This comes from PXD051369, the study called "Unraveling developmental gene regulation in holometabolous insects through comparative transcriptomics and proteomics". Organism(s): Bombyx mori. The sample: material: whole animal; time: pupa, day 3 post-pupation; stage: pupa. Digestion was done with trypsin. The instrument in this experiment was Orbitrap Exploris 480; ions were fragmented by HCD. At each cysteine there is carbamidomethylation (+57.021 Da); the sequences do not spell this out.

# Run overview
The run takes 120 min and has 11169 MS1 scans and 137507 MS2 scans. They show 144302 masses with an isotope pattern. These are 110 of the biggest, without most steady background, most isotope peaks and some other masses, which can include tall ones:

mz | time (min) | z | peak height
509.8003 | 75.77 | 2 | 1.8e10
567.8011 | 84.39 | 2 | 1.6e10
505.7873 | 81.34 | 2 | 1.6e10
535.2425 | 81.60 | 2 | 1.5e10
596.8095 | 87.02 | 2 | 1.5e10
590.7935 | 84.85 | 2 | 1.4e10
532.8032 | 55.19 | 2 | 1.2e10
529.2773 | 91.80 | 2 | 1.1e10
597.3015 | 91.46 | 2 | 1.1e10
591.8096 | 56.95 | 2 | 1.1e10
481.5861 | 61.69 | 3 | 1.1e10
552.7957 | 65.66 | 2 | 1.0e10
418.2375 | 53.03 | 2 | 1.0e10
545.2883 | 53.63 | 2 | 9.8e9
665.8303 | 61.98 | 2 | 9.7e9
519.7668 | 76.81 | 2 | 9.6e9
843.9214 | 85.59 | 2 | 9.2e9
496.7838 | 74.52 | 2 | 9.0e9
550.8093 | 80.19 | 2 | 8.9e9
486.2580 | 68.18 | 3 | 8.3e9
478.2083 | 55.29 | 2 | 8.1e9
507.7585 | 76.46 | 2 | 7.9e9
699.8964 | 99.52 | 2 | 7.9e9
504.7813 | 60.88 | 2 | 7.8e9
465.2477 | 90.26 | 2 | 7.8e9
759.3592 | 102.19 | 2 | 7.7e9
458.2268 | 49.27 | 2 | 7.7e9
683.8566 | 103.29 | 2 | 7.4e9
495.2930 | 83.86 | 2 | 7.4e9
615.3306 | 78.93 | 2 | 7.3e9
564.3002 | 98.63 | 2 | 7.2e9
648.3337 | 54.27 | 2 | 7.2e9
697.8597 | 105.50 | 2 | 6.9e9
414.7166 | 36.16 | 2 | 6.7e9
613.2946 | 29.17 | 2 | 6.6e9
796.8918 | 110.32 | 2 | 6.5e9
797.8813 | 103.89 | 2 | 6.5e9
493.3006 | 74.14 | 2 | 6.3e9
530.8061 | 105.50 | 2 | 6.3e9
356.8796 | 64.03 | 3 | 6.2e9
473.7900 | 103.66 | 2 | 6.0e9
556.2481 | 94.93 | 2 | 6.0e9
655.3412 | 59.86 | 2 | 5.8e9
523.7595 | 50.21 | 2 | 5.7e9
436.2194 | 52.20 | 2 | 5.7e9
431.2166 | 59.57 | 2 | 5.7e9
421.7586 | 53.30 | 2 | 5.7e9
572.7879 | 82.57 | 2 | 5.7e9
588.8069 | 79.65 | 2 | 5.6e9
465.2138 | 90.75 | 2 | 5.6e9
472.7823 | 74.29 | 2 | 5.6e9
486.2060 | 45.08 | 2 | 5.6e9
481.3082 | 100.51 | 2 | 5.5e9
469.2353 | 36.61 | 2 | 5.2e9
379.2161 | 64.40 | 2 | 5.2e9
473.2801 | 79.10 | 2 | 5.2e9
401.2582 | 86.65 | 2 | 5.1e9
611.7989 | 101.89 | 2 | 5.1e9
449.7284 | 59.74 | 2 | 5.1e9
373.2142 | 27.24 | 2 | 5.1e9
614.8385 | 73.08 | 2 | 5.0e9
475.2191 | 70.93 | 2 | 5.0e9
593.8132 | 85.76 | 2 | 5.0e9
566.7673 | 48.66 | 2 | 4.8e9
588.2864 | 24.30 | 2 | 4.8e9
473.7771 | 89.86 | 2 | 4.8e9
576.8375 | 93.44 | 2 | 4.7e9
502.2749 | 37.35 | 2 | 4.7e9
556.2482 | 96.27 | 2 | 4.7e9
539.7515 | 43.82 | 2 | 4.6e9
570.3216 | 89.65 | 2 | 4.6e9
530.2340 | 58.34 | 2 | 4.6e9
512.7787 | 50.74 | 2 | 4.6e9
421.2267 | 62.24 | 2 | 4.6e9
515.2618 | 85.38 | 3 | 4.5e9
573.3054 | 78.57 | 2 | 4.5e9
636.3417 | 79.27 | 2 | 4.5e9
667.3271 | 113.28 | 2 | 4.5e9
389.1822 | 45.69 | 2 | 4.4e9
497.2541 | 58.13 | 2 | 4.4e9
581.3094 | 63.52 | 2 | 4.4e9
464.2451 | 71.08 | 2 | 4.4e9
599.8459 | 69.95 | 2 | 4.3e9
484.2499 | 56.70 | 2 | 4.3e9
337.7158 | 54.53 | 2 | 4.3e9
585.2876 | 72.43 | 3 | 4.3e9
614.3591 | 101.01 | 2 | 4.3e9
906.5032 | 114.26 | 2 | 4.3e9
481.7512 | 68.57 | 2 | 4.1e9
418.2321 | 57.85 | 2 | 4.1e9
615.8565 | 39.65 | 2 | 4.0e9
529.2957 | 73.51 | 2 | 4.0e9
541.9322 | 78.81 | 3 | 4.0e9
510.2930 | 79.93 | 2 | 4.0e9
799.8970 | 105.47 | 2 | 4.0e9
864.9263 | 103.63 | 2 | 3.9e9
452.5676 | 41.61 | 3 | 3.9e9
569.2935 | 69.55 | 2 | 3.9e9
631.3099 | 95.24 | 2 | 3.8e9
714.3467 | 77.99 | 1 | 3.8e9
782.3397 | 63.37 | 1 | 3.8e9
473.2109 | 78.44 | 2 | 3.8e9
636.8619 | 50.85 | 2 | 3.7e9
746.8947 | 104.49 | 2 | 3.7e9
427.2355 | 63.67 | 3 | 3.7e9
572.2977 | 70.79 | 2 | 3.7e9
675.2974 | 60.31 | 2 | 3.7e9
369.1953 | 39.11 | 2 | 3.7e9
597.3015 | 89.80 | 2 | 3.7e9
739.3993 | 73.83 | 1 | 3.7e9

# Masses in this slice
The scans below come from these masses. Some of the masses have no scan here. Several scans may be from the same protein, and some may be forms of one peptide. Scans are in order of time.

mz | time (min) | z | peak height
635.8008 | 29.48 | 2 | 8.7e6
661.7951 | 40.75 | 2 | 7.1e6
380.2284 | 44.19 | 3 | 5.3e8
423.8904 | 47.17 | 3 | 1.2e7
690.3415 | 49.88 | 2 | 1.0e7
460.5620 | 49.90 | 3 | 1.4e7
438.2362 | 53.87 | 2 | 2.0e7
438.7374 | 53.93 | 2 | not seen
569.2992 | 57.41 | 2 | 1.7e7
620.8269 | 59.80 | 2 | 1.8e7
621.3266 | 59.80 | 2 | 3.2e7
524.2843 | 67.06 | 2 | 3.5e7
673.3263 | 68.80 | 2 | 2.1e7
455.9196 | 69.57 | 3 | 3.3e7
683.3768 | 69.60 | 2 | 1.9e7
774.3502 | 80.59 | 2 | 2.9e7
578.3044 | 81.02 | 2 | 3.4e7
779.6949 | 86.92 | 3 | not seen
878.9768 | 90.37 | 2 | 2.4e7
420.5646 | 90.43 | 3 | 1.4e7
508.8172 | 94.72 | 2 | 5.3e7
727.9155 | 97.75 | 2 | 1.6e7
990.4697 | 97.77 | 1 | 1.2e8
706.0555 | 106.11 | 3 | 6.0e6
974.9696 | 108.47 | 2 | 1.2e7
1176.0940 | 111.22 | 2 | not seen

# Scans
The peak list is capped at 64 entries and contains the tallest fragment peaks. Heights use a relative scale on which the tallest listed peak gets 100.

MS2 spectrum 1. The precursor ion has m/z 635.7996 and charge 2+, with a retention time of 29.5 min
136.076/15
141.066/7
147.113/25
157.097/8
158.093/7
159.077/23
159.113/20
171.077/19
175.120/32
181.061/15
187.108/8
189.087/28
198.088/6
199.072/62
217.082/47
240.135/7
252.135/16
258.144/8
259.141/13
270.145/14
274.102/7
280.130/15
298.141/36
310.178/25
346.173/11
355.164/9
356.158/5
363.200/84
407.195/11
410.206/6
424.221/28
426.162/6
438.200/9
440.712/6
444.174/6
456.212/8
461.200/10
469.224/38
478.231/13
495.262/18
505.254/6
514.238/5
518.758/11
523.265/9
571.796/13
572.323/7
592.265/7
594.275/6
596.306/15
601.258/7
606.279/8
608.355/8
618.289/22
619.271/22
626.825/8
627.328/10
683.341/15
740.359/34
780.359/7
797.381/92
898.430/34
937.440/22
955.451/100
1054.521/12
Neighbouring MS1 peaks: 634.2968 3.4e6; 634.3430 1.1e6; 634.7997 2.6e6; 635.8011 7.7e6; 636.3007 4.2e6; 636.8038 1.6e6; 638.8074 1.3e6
Best match: ESVGTGGSTANYK
Estimated confidence: 0.99
From: Alpha-amylase (A0A8R2DKI0)
Peak assignments: 136.076 is immonium Y, 141.066 is internal GT-H2O, 147.113 is y1, 157.097 is internal VG, 159.077 is internal GT, 159.113 is internal SV-CO, 187.108 is internal SV, 189.087 is a2, 199.072 is b2-H2O, 217.082 is b2, 240.135 is internal VGT-H2O, 258.144 is internal VGT, 298.141 is b3-H2O, 310.178 is y2, 355.164 is b4-H2O, 407.195 is y3-NH3, 424.221 is y3, 440.712 is y9-H2O²⁺, 456.212 is b5-H2O, 469.224 is y10-H2O²⁺, 478.231 is y10²⁺, 495.262 is y4, 518.758 is y11-H2O²⁺, 596.306 is y5, 683.341 is y6, 740.359 is y7, 780.359 is y8-NH3, 797.381 is y8, 898.430 is y9, 937.440 is y10-H2O, 955.451 is y10, 1054.521 is y11

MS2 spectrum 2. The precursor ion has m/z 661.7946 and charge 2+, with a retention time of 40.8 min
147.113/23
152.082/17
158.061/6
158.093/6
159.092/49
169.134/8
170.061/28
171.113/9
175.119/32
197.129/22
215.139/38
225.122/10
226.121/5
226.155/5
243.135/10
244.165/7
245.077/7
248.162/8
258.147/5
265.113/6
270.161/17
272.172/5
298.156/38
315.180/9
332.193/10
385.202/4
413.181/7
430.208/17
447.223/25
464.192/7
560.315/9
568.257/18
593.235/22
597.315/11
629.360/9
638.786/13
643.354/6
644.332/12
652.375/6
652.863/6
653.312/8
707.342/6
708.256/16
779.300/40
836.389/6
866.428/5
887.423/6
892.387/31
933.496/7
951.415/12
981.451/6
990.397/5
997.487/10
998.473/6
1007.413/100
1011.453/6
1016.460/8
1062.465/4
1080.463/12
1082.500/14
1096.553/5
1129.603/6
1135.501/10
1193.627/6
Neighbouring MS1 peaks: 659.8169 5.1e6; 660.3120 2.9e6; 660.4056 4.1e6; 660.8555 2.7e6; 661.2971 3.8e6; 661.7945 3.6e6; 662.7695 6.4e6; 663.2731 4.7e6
Best match: WKDIADECER as its M+1 isotope
Estimated confidence: 0.90
From: Alpha-amylase (A0A8R2DKI0)
Peak assignments: 158.093 is y1-NH3, 159.092 is immonium W, 175.119 is y1, 245.077 is internal DE, 298.156 is b2-NH3, 315.180 is b2, 413.181 is b3-NH3, 430.208 is b3, 464.192 is y3, 568.257 is y9²⁺, 593.235 is y4, 708.256 is y5, 779.300 is y6, 892.387 is y7, 990.397 is y8-NH3, 1007.413 is y8, 1135.501 is y9

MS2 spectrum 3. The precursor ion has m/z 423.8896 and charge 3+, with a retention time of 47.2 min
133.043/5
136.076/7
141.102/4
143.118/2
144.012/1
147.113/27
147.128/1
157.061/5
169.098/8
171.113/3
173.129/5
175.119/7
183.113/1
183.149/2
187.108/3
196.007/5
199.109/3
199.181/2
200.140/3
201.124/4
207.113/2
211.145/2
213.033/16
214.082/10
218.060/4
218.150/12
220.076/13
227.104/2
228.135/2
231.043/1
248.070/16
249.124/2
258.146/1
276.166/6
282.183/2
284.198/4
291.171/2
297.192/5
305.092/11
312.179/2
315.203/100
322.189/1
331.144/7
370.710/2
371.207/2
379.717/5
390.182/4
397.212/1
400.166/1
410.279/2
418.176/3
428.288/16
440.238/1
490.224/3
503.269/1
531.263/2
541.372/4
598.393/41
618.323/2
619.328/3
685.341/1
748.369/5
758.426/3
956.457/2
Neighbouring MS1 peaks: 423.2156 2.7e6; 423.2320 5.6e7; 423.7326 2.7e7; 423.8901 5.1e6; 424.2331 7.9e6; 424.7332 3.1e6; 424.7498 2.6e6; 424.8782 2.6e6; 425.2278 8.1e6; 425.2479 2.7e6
Best match: LSLDSSNLQHR
Estimated confidence: 0.90
From: Protein DIS3 homolog (A0A8R2LZF7)
Peak assignments: 173.129 is a2, 175.119 is y1, 183.113 is b2-H2O, 201.124 is b2, 312.179 is y2, 440.238 is y3, 956.457 is y8
Probable second peptide in the scan: SCGLLPAK/2 at m/z 423.23, with 147.113 is y1, 218.150 is y2, 248.070 is b2, 305.092 is b3, 315.203 is y3, 418.176 is b4, 428.288 is y4, 531.263 is b5, 541.372 is y5, 598.393 is y6, 758.426 is y7

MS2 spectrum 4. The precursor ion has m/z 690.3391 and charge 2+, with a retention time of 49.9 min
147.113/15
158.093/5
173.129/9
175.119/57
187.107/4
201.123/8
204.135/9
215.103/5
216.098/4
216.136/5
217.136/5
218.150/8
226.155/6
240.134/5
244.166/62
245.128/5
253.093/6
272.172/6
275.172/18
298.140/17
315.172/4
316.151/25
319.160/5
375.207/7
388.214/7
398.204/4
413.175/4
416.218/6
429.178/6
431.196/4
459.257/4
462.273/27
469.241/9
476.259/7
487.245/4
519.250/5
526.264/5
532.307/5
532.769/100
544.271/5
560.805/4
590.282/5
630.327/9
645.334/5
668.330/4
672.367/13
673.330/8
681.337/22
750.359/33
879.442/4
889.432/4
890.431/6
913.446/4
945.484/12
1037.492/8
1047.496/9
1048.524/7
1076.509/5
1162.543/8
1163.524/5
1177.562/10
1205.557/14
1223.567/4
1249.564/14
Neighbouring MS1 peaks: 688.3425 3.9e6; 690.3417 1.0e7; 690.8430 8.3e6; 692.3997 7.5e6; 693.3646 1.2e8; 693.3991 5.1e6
Best match: LSDGTRPWYER
Estimated confidence: 0.99
From: Alpha-amylase (A0A8R2DKI0)
Peak assignments: 158.093 is y1-NH3, 173.129 is a2, 175.119 is y1, 201.123 is b2, 298.140 is b3-H2O, 316.151 is b3, 532.769 is y8²⁺, 590.282 is y9²⁺, 630.327 is b6, 681.337 is p-H2O²⁺, 750.359 is y5, 889.432 is y6-NH3, 1047.496 is y8-NH3, 1048.524 is a9, 1076.509 is b9, 1177.562 is a10, 1205.557 is b10, 1249.564 is y10-NH3

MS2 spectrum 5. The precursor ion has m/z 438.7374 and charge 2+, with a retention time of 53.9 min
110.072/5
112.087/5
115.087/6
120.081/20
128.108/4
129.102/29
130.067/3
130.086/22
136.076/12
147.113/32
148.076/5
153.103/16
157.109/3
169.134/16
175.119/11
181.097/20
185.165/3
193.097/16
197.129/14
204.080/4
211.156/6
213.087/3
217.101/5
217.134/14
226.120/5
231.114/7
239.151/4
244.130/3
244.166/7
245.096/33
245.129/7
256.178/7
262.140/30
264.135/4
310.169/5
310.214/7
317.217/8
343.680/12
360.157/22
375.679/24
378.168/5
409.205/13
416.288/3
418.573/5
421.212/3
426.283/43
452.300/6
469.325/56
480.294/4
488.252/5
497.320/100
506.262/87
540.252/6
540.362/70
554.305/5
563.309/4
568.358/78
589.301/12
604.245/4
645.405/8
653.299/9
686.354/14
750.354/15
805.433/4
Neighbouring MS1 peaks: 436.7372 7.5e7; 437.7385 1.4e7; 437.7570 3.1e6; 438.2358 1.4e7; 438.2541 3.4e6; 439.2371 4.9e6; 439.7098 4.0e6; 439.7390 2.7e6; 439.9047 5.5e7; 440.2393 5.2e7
Best match: ACDLVGLK as its M+1 isotope
Estimated confidence: 0.40
From: Alpha-amylase (A0A8R2DKI0), if the peptide is right
Peak assignments: 129.102 is y1-H2O, 130.086 is y1-NH3, 147.113 is y1, 204.080 is a2, 317.217 is y3, 416.288 is y4

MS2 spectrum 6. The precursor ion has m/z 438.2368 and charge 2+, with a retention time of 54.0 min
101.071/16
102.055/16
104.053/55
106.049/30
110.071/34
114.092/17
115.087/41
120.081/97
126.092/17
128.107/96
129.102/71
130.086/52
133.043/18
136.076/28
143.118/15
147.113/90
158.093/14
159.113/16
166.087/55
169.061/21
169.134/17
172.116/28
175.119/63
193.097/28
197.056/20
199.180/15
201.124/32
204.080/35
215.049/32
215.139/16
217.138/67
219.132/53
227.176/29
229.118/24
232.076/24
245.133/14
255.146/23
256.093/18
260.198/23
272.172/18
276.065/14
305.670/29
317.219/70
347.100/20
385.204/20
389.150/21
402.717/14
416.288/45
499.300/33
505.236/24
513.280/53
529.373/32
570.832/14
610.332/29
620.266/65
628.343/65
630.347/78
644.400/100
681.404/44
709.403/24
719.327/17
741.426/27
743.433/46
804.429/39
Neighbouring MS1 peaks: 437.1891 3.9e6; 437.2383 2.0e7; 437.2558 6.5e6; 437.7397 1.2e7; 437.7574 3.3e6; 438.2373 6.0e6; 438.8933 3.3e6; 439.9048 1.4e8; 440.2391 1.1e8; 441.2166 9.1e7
Best match: ACDLVGLK
Estimated confidence: 0.99
From: Alpha-amylase (A0A8R2DKI0)
Peak assignments: 129.102 is y1-H2O, 130.086 is y1-NH3, 133.043 is immonium C(cam), 147.113 is y1, 204.080 is a2, 232.076 is b2, 260.198 is y2, 317.219 is y3, 347.100 is b3, 389.150 is internal CDL, 402.717 is y7²⁺, 416.288 is y4, 529.373 is y5, 644.400 is y6, 804.429 is y7

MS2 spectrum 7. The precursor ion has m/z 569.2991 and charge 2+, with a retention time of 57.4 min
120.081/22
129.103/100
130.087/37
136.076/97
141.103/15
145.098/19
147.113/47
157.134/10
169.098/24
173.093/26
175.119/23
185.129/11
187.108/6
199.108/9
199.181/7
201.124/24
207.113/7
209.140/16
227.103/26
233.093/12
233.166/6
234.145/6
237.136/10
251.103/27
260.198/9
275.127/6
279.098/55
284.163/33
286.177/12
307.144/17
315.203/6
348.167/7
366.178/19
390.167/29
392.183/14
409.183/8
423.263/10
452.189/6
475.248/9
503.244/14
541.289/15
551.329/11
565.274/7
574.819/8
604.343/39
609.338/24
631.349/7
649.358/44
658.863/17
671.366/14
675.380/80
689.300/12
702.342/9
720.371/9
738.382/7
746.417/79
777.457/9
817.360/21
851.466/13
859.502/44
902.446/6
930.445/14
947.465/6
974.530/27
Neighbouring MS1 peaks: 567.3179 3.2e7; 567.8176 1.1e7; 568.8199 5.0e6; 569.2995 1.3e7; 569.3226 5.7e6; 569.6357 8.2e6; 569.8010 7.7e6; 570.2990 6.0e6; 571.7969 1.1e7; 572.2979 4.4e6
Best match: YDLAASQTLR
Estimated confidence: 0.99
From: Programmed cell death protein 10 dimerisation domain-containing protein (A0A8R1WIS2)
Peak assignments: 136.076 is immonium Y, 175.119 is y1, 251.103 is a2, 279.098 is b2, 392.183 is b3, 604.343 is y5, 675.380 is y6, 746.417 is y7, 859.502 is y8, 974.530 is y9

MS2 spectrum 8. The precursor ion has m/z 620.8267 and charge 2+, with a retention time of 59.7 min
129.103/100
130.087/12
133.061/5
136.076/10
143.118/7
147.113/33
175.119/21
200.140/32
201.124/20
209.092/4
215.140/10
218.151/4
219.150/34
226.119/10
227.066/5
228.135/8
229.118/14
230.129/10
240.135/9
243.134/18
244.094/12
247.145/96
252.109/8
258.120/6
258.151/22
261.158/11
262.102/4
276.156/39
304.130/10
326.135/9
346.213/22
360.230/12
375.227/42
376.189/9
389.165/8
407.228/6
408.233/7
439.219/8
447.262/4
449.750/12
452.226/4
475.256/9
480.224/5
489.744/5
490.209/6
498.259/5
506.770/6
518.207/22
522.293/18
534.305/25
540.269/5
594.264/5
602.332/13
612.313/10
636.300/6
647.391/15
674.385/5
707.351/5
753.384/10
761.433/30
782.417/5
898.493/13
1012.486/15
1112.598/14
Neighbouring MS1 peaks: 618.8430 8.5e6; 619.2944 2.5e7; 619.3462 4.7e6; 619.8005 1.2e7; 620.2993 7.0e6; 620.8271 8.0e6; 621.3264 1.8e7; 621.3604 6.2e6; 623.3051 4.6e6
Best match: DLNHNLPYVR
Estimated confidence: 0.99
From: Alpha-amylase (A0A8R2DKI0)
Peak assignments: 136.076 is immonium Y, 175.119 is y1, 201.124 is a2, 229.118 is b2, 326.135 is b3-NH3, 449.750 is y7²⁺, 452.226 is a4, 480.224 is b4, 498.259 is y8-NH3²⁺, 506.770 is y8²⁺, 534.305 is y4, 594.264 is b5, 612.313 is p-NH3²⁺, 647.391 is y5, 707.351 is b6, 761.433 is y6, 898.493 is y7

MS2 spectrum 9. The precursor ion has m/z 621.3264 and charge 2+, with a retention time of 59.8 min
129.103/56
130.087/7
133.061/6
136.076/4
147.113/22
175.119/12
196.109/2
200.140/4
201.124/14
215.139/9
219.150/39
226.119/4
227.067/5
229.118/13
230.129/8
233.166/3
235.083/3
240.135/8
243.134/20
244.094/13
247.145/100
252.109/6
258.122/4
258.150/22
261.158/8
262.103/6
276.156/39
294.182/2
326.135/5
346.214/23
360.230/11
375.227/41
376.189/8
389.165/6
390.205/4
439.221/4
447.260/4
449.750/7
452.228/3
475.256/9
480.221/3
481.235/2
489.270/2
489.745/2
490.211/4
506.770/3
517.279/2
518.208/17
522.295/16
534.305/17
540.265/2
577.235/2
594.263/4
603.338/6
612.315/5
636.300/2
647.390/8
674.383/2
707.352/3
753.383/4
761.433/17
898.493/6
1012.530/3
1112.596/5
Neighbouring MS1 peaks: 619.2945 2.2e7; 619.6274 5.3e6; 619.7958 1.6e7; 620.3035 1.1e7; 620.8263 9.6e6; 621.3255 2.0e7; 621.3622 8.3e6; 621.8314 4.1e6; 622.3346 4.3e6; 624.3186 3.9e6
Best match: DLNHNLPYVR as its M+1 isotope
Estimated confidence: 0.99
From: Alpha-amylase (A0A8R2DKI0)
Peak assignments: 136.076 is immonium Y, 175.119 is y1, 201.124 is a2, 229.118 is b2, 326.135 is b3-NH3, 449.750 is y7²⁺, 452.228 is a4, 480.221 is b4, 506.770 is y8²⁺, 517.279 is y4-NH3, 534.305 is y4, 577.235 is b5-NH3, 594.263 is b5, 612.315 is p-NH3²⁺, 647.390 is y5, 707.352 is b6, 761.433 is y6, 898.493 is y7, 1012.530 is y8

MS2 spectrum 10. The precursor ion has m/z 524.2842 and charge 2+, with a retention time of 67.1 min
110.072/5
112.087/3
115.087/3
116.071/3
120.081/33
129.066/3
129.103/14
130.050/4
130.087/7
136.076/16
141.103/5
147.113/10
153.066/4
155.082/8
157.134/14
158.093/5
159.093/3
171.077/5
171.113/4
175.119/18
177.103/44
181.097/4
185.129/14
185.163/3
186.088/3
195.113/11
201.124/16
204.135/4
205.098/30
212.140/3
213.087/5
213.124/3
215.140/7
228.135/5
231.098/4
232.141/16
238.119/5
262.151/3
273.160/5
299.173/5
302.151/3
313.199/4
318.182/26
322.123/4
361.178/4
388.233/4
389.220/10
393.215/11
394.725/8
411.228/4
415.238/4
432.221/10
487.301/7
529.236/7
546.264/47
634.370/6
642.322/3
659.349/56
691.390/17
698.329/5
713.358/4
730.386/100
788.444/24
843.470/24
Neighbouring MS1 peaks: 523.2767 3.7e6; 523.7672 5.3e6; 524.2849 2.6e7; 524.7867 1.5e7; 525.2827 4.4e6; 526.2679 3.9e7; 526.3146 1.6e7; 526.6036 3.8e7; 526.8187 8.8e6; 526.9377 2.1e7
Best match: GFIAINAEGR
Estimated confidence: 0.99
From: Alpha-amylase (A0A8R2DKI0)
Peak assignments: 112.087 is immonium R-NH3, 120.081 is immonium F, 157.134 is internal IA-CO, 158.093 is y1-NH3, 175.119 is y1, 177.103 is a2, 185.129 is internal IA, 186.088 is internal NA, 205.098 is b2, 228.135 is internal IN, 232.141 is y2, 299.173 is internal AIN, 318.182 is b3, 389.220 is b4, 432.221 is y4, 529.236 is y5-NH3, 546.264 is y5, 642.322 is y6-NH3, 659.349 is y6, 713.358 is y7-NH3, 730.386 is y7, 843.470 is y8

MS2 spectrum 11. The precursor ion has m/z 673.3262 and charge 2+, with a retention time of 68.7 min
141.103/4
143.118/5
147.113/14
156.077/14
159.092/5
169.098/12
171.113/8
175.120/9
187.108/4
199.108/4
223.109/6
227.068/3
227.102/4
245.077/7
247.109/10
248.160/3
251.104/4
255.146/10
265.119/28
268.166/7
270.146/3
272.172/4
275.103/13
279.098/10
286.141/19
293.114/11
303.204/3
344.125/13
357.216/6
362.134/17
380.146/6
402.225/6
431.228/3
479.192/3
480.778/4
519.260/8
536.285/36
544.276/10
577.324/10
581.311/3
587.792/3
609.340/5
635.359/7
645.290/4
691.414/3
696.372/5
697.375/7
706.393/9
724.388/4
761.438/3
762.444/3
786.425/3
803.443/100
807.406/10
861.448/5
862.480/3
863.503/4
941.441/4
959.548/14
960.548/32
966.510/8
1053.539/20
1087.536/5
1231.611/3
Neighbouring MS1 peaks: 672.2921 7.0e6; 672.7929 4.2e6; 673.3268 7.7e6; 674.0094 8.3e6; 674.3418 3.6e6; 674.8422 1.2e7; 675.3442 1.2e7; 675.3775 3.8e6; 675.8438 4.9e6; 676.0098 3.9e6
Best match: EYSYPAVPYTR
Estimated confidence: 0.99
From: Alpha-amylase (A0A8R2DKI0)
Peak assignments: 141.103 is internal PA-CO, 143.118 is internal AV-CO, 169.098 is internal PA, 171.113 is internal AV, 175.120 is y1, 223.109 is internal YS-CO, 251.104 is internal YS, 265.119 is a2, 268.166 is internal PAV, 275.103 is b2-H2O, 293.114 is b2, 362.134 is b3-H2O, 380.146 is b3, 402.225 is y7²⁺, 431.228 is internal YPAV, 519.260 is y4-NH3, 536.285 is y4, 635.359 is y5, 706.393 is y6, 786.425 is y7-NH3, 803.443 is y7, 966.510 is y8, 1053.539 is y9

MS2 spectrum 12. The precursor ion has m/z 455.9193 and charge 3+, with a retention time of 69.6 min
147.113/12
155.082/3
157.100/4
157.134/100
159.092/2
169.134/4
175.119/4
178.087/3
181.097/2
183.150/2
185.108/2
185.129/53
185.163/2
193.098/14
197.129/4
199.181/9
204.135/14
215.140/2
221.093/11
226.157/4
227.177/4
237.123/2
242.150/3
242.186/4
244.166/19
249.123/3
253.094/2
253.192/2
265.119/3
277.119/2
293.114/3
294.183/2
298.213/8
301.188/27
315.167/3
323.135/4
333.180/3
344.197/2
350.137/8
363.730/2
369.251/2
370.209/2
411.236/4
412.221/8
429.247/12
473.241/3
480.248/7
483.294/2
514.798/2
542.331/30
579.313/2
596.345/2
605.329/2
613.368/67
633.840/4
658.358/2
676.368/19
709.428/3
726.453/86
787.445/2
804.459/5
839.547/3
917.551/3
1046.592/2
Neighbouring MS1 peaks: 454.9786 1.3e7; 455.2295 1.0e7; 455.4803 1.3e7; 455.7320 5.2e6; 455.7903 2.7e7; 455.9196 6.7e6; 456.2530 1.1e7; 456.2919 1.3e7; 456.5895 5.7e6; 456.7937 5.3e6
Best match: VGYELKPVFEGK
Estimated confidence: 0.90
From: Alpha-amylase (A0A8R2DKI0)
Peak assignments: 147.113 is y1, 157.100 is b2, 204.135 is y2, 315.167 is y3-H2O, 333.180 is y3, 480.248 is y4, 514.798 is y9-H2O²⁺, 579.313 is y5, 605.329 is y10²⁺, 633.840 is y11²⁺, 658.358 is y6-H2O, 676.368 is y6, 787.445 is b7, 804.459 is y7, 917.551 is y8, 1046.592 is y9
Probable second peptide in the scan: ALLALQGPK/2 at m/z 455.79, with 185.129 is b2, 244.166 is y2, 298.213 is b3, 301.188 is y3, 369.251 is b4, 429.247 is y4, 542.331 is y5, 613.368 is y6, 726.453 is y7

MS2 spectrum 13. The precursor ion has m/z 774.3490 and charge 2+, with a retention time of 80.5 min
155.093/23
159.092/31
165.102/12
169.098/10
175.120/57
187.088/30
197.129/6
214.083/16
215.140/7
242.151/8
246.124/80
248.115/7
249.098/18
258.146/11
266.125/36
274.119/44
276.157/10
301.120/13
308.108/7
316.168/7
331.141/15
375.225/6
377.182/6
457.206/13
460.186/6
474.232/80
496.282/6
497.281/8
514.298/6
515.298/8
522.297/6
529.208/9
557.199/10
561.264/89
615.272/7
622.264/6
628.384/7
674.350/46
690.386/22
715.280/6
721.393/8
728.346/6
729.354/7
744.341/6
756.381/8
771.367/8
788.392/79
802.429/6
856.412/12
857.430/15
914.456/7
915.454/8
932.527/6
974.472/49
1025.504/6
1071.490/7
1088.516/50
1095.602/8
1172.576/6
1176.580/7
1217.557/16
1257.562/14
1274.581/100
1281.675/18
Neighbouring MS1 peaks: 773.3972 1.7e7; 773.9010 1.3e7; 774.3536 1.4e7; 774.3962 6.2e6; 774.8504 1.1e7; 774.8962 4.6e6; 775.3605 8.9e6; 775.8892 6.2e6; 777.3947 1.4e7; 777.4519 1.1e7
Best match: SWGENWNLSPSDR
Estimated confidence: 0.99
From: Alpha-amylase (A0A8R2DKI0)
Peak assignments: 159.092 is immonium W, 175.120 is y1, 246.124 is a2, 274.119 is b2, 331.141 is b3, 377.182 is y3, 457.206 is y4-NH3, 460.186 is b4, 474.232 is y4, 557.199 is b5-NH3, 561.264 is y5, 674.350 is y6, 771.367 is y7-NH3, 788.392 is y7, 974.472 is y8, 1071.490 is y9-NH3, 1088.516 is y9, 1217.557 is y10, 1257.562 is y11-NH3, 1274.581 is y11
Probable second peptide in the scan: HQWYLQPAFVEK/2 at m/z 773.40, with 266.125 is b2, 276.157 is y2, 375.225 is y3, 522.297 is y4, 615.272 is b4, 690.386 is y6, 856.412 is b6

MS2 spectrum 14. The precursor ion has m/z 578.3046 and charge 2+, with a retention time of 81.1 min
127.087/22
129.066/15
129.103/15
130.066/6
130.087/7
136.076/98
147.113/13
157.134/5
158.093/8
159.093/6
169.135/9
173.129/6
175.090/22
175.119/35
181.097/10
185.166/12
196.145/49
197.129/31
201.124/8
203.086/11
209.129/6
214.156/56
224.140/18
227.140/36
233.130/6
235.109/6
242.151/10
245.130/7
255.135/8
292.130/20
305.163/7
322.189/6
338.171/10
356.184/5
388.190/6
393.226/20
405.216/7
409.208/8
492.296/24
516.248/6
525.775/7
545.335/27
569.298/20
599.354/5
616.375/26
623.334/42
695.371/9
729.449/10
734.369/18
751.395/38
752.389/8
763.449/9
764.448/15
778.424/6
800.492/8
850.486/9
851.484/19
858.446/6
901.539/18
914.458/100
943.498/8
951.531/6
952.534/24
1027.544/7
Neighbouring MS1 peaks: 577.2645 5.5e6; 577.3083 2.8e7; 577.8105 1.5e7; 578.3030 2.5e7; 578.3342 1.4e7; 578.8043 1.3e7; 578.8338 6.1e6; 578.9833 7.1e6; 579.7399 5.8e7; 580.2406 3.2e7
Best match: QIYQMVAFR
Estimated confidence: 0.99
From: Alpha-amylase (A0A8R2DKI0)
Peak assignments: 136.076 is immonium Y, 158.093 is y1-NH3, 175.119 is y1, 214.156 is a2, 224.140 is b2-H2O, 242.151 is b2, 292.130 is internal YQ, 305.163 is y2-NH3, 322.189 is y2, 388.190 is b3-NH3, 393.226 is y3, 405.216 is b3, 492.296 is y4, 516.248 is b4-NH3, 569.298 is p-H2O²⁺, 623.334 is y5, 734.369 is y6-NH3, 751.395 is y6, 914.458 is y7, 1027.544 is y8

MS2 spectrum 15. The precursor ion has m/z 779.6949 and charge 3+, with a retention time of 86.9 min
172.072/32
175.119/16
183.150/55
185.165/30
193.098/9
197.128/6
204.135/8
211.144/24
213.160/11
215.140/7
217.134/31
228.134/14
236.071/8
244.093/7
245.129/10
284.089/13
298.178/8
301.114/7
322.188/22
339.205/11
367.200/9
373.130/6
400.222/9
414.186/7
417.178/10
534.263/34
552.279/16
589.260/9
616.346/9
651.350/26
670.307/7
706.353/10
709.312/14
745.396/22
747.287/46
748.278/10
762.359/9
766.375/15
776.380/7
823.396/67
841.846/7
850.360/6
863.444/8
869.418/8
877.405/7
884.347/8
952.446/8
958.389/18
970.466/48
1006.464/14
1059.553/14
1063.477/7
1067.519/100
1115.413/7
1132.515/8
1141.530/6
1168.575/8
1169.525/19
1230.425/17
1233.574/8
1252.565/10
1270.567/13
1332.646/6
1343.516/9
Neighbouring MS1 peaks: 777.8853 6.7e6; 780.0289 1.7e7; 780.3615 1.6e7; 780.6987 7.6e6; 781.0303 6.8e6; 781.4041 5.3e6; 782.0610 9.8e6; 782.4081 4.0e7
Best match: GNEPIQHTEYTPFGDVTEFR
Estimated confidence: 0.90
From: Alpha-amylase (A0A8R2DKI0)
Peak assignments: 172.072 is b2, 175.119 is y1, 183.150 is internal PI-CO, 211.144 is internal PI, 217.134 is internal PF-CO, 244.093 is internal NE, 245.129 is internal PF, 284.089 is b3-NH3, 301.114 is b3, 322.188 is y2, 339.205 is internal PIQ, 417.178 is internal PFGD, 534.263 is y9²⁺, 552.279 is y4, 651.350 is y5, 706.353 is internal PIQHTE, 766.375 is y6, 823.396 is y7, 952.446 is y8-H2O, 970.466 is y8, 1006.464 is b9, 1067.519 is y9, 1141.530 is a10, 1168.575 is y10, 1169.525 is b10, 1252.565 is b11-H2O, 1270.567 is b11

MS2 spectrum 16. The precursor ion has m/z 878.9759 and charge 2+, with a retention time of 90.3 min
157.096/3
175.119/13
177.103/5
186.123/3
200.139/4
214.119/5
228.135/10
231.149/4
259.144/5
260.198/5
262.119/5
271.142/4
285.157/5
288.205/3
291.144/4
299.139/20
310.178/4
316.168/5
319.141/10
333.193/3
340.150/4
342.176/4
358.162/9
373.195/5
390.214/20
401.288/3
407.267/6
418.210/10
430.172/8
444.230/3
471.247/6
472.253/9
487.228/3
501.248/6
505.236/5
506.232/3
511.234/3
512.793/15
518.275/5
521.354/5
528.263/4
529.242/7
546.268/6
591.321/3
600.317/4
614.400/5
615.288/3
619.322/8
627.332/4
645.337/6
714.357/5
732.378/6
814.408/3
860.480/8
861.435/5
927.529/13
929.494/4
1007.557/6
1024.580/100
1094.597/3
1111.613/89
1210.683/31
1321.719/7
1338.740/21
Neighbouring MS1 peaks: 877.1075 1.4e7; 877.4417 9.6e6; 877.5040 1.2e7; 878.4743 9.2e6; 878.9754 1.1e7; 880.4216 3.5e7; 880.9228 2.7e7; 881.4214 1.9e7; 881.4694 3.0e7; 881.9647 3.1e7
Best match: GFGGVQVSPPSENVIIR as its M+1 isotope
Estimated confidence: 0.99
From: Alpha-amylase (A0A8R2DKI0)
Peak assignments: 157.096 is internal GV, 175.119 is y1, 177.103 is a2, 186.123 is internal NV-CO, 200.139 is internal VQ-CO, 214.119 is internal NV, 228.135 is internal VQ, 262.119 is b3, 285.157 is internal GVQ, 288.205 is y2, 291.144 is a4, 319.141 is b4, 342.176 is internal GGVQ, 390.214 is a5, 401.288 is y3, 418.210 is b5, 512.793 is y9²⁺, 518.275 is a6, 528.263 is b6-H2O, 529.242 is b6-NH3, 546.268 is b6, 614.400 is y5, 627.332 is b7-H2O, 645.337 is b7, 714.357 is b8-H2O, 927.529 is y8, 1007.557 is y9-NH3, 1024.580 is y9, 1111.613 is y10, 1210.683 is y11, 1321.719 is y12-NH3, 1338.740 is y12

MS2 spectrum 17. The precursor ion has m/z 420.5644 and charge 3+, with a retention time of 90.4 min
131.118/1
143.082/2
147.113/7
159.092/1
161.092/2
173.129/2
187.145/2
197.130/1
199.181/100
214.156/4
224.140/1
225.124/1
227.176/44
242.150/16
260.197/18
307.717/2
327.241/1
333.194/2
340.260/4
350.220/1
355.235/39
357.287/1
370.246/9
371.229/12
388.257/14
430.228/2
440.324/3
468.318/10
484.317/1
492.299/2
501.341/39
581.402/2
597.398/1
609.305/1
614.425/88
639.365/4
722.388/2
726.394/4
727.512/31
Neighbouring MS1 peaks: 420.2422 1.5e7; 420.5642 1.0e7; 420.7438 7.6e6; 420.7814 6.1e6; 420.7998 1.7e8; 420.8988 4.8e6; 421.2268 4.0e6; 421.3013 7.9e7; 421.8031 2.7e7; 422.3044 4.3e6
Best match: STIVHLFEWK
Estimated confidence: 0.90
From: Alpha-amylase (A0A8R2DKI0)
Peak assignments: 147.113 is y1, 159.092 is immonium W, 161.092 is a2, 333.194 is y2, 430.228 is y6²⁺, 609.305 is y4, 722.388 is y5

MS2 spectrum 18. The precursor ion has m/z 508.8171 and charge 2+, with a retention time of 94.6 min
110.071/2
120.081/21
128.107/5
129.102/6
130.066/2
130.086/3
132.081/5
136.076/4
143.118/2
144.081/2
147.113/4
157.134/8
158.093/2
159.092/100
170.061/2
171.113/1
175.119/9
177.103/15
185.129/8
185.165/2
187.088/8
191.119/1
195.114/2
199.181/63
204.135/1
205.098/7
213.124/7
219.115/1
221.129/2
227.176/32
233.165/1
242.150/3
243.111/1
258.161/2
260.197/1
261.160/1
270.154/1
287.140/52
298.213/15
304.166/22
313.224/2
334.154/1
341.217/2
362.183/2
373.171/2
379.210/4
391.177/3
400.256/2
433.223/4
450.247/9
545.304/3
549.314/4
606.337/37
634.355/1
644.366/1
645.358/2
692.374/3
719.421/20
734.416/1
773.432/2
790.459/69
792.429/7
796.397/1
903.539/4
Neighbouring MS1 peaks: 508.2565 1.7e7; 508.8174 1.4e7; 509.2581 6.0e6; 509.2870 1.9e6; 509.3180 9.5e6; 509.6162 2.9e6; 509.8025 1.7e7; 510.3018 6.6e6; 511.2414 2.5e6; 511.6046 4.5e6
Best match: LIALGVAGFR
Estimated confidence: 0.99
From: Alpha-amylase (A0A8R2DKI0)
Peak assignments: 120.081 is immonium F, 143.118 is internal LG-CO, 157.134 is internal IA-CO, 158.093 is y1-NH3, 171.113 is internal LG, 175.119 is y1, 177.103 is internal GF-CO, 185.129 is internal IA, 199.181 is a2, 205.098 is internal GF, 227.176 is b2, 242.150 is internal ALG, 298.213 is b3, 341.217 is internal ALGV, 362.183 is y3-NH3, 379.210 is y3, 433.223 is y4-NH3, 450.247 is y4, 549.314 is y5, 606.337 is y6, 719.421 is y7, 773.432 is y8-NH3, 790.459 is y8, 903.539 is y9

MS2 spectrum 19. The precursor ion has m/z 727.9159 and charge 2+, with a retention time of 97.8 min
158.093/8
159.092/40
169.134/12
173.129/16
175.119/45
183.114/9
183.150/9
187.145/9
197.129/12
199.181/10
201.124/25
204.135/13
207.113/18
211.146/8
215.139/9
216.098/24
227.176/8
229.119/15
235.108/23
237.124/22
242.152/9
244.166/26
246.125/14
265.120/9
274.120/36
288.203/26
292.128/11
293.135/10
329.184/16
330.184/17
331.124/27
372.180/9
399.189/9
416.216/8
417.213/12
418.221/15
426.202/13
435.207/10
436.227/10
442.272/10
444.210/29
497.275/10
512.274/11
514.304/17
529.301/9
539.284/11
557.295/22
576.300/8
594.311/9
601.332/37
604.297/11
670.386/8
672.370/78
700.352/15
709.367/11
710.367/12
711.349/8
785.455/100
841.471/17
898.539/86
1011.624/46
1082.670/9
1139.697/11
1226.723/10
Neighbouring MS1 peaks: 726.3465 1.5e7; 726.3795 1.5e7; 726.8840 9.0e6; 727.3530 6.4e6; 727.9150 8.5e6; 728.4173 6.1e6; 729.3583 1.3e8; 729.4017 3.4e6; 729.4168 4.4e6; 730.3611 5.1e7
Best match: LDSGALLLASPEIR
Estimated confidence: 0.99
From: Protein DIS3 homolog (A0A8R2LZF7)
Peak assignments: 158.093 is y1-NH3, 175.119 is y1, 199.181 is internal LL-CO, 201.124 is a2, 216.098 is internal SGA, 227.176 is internal LL, 229.119 is b2, 242.152 is internal GAL, 288.203 is y2, 329.184 is internal SGAL, 331.124 is internal DSGA, 416.216 is a5, 426.202 is b5-H2O, 444.210 is b5, 497.275 is y4-NH3, 514.304 is y4, 529.301 is a6, 539.284 is b6-H2O, 557.295 is b6, 601.332 is y5, 670.386 is b7, 672.370 is y6, 785.455 is y7, 898.539 is y8, 1011.624 is y9, 1082.670 is y10, 1226.723 is y12

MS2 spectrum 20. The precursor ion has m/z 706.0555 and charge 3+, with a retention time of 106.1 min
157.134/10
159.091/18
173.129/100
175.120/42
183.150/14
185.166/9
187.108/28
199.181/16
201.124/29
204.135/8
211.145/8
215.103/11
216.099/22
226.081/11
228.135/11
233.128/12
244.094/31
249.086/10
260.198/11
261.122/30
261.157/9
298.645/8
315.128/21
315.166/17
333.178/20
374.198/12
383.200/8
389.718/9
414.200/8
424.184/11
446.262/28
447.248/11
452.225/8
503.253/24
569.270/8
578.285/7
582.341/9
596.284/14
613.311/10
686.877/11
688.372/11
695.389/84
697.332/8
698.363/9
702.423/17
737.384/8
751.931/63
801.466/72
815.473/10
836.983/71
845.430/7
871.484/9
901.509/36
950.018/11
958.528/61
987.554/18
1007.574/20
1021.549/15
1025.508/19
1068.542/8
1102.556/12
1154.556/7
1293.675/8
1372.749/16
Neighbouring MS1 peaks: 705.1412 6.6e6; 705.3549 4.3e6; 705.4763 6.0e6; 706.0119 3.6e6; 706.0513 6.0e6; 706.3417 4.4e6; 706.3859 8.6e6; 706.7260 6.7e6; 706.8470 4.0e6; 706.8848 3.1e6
Best match: SLNEAVIPERPFFNTLLR
Estimated confidence: 0.99
From: Protein DIS3 homolog (A0A8R2LZF7)
Peak assignments: 173.129 is a2, 175.120 is y1, 183.150 is internal IP-CO, 201.124 is b2, 211.145 is internal IP, 216.099 is internal NT, 226.081 is internal NE-H2O, 228.135 is internal LN, 244.094 is internal NE, 315.166 is b3, 414.200 is internal NEAV, 447.248 is y7-NH3²⁺, 582.341 is y9²⁺, 686.877 is y11-NH3²⁺, 695.389 is y11²⁺, 751.931 is y12²⁺, 801.466 is y13²⁺, 836.983 is y14²⁺, 901.509 is y15²⁺, 950.018 is y16-NH3²⁺, 958.528 is y16²⁺, 1007.574 is y8, 1372.749 is y11-NH3

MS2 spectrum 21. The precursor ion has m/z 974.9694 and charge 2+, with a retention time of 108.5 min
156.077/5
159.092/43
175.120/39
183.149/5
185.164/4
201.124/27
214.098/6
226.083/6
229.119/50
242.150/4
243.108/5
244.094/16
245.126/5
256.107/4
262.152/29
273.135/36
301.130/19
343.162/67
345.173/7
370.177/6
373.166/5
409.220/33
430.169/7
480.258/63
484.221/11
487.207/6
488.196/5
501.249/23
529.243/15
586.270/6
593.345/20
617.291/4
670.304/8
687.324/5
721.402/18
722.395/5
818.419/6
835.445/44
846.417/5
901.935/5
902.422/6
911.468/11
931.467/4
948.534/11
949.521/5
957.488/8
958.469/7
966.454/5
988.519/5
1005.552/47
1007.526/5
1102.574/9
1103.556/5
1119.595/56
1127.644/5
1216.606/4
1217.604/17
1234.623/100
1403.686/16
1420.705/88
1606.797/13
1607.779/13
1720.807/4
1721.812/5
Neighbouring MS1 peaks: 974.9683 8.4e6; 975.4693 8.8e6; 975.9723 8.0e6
Best match: VENWWDNGLNQIAFSR
Estimated confidence: 0.99
From: Alpha-amylase (A0A8R2DKI0)
Peak assignments: 159.092 is immonium W, 175.120 is y1, 201.124 is a2, 226.083 is internal EN-H2O, 229.119 is b2, 242.150 is internal QI, 243.108 is internal NQ, 244.094 is internal EN, 245.126 is y2-NH3, 262.152 is y2, 273.135 is internal NW-CO, 301.130 is internal NW, 343.162 is b3, 345.173 is internal WW-CO, 373.166 is internal WW, 409.220 is y3, 480.258 is y4, 487.207 is internal NWW, 488.196 is internal WWD, 501.249 is a4, 529.243 is b4, 593.345 is y5, 721.402 is y6, 818.419 is y7-NH3, 835.445 is y7, 948.534 is y8, 966.454 is p-NH3²⁺, 988.519 is y9-NH3, 1005.552 is y9, 1102.574 is y10-NH3, 1119.595 is y10, 1216.606 is y11-H2O, 1217.604 is y11-NH3, 1234.623 is y11, 1403.686 is y12-NH3, 1420.705 is y12

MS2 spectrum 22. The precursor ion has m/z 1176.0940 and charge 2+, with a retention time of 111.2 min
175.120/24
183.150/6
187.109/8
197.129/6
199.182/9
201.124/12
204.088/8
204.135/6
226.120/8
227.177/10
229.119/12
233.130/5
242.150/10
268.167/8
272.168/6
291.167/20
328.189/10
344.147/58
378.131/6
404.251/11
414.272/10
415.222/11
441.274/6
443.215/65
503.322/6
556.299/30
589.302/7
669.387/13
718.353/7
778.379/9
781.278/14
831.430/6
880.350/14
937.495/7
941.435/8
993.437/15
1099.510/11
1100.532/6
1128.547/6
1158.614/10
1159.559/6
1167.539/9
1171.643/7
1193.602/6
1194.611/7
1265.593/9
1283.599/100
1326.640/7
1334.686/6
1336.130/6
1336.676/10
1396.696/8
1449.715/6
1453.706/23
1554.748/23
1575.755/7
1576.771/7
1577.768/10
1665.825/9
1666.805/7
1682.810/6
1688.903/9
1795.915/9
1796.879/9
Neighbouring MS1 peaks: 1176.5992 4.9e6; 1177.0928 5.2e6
Best match: DLDVILQTGLPSGTYCDVISGK
Estimated confidence: 0.99
From: Alpha-amylase (A0A8R2DKI0)
Peak assignments: 187.109 is y2-NH3, 199.182 is internal IL-CO, 201.124 is a2, 204.135 is y2, 227.177 is internal IL, 229.119 is b2, 242.150 is internal LQ, 268.167 is internal GLP, 291.167 is y3, 328.189 is internal LDV, 344.147 is b3, 404.251 is y4, 415.222 is a4, 441.274 is internal LDVI, 443.215 is b4, 503.322 is y5, 556.299 is b5, 669.387 is b6, 718.353 is y14-H2O²⁺, 778.379 is y7, 937.495 is b9-H2O, 941.435 is y8, 1099.510 is y10, 1265.593 is y12-H2O, 1283.599 is y12, 1453.706 is y14, 1554.748 is y15, 1682.810 is y16

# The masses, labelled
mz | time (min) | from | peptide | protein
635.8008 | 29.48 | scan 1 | ESVGTGGSTANYK | Alpha-amylase (A0A8R2DKI0)
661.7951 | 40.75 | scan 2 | WKDIADECER as its M+1 isotope | Alpha-amylase (A0A8R2DKI0)
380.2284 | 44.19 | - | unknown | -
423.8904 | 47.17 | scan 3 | LSLDSSNLQHR | Protein DIS3 homolog (A0A8R2LZF7)
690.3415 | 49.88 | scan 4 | LSDGTRPWYER | Alpha-amylase (A0A8R2DKI0)
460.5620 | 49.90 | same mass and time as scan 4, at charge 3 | LSDGTRPWYER | Alpha-amylase (A0A8R2DKI0)
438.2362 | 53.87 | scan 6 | ACDLVGLK | Alpha-amylase (A0A8R2DKI0)
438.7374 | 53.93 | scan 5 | ACDLVGLK as its M+1 isotope (only a guess) | Alpha-amylase (A0A8R2DKI0), if the peptide is right
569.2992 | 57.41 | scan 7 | YDLAASQTLR | Programmed cell death protein 10 dimerisation domain-containing protein (A0A8R1WIS2)
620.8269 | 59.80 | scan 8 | DLNHNLPYVR | Alpha-amylase (A0A8R2DKI0)
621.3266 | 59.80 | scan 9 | DLNHNLPYVR as its M+1 isotope | Alpha-amylase (A0A8R2DKI0)
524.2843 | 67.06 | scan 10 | GFIAINAEGR | Alpha-amylase (A0A8R2DKI0)
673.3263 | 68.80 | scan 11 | EYSYPAVPYTR | Alpha-amylase (A0A8R2DKI0)
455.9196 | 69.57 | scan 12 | VGYELKPVFEGK | Alpha-amylase (A0A8R2DKI0)
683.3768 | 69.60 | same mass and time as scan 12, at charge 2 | VGYELKPVFEGK | Alpha-amylase (A0A8R2DKI0)
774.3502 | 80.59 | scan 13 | SWGENWNLSPSDR | Alpha-amylase (A0A8R2DKI0)
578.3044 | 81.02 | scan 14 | QIYQMVAFR | Alpha-amylase (A0A8R2DKI0)
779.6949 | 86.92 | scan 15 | GNEPIQHTEYTPFGDVTEFR | Alpha-amylase (A0A8R2DKI0)
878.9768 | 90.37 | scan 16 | GFGGVQVSPPSENVIIR as its M+1 isotope | Alpha-amylase (A0A8R2DKI0)
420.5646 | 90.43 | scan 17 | STIVHLFEWK | Alpha-amylase (A0A8R2DKI0)
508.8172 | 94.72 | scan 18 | LIALGVAGFR | Alpha-amylase (A0A8R2DKI0)
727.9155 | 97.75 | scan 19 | LDSGALLLASPEIR | Protein DIS3 homolog (A0A8R2LZF7)
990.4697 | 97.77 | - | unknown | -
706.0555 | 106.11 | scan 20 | SLNEAVIPERPFFNTLLR | Protein DIS3 homolog (A0A8R2LZF7)
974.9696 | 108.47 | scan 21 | VENWWDNGLNQIAFSR | Alpha-amylase (A0A8R2DKI0)
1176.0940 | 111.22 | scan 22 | DLDVILQTGLPSGTYCDVISGK | Alpha-amylase (A0A8R2DKI0)

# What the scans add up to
- Scans 1, 2, 4, 6, 8, 9, 10, 11, 12, 13, 14, 15, 16, 17, 18, 21 and 22: 16 peptides of Alpha-amylase (A0A8R2DKI0). These scans cover residues 31-50, 56-83, 130-153, 174-191, 201-210, 254-285, 293-305, 391-399, 407-422 and 426-457 of its 505 residues. Scan 5 may belong here too.
- Scans 3, 19 and 20: 3 peptides of Protein DIS3 homolog (A0A8R2LZF7). These scans cover residues 625-638, 724-741 and 907-917 of its 979 residues.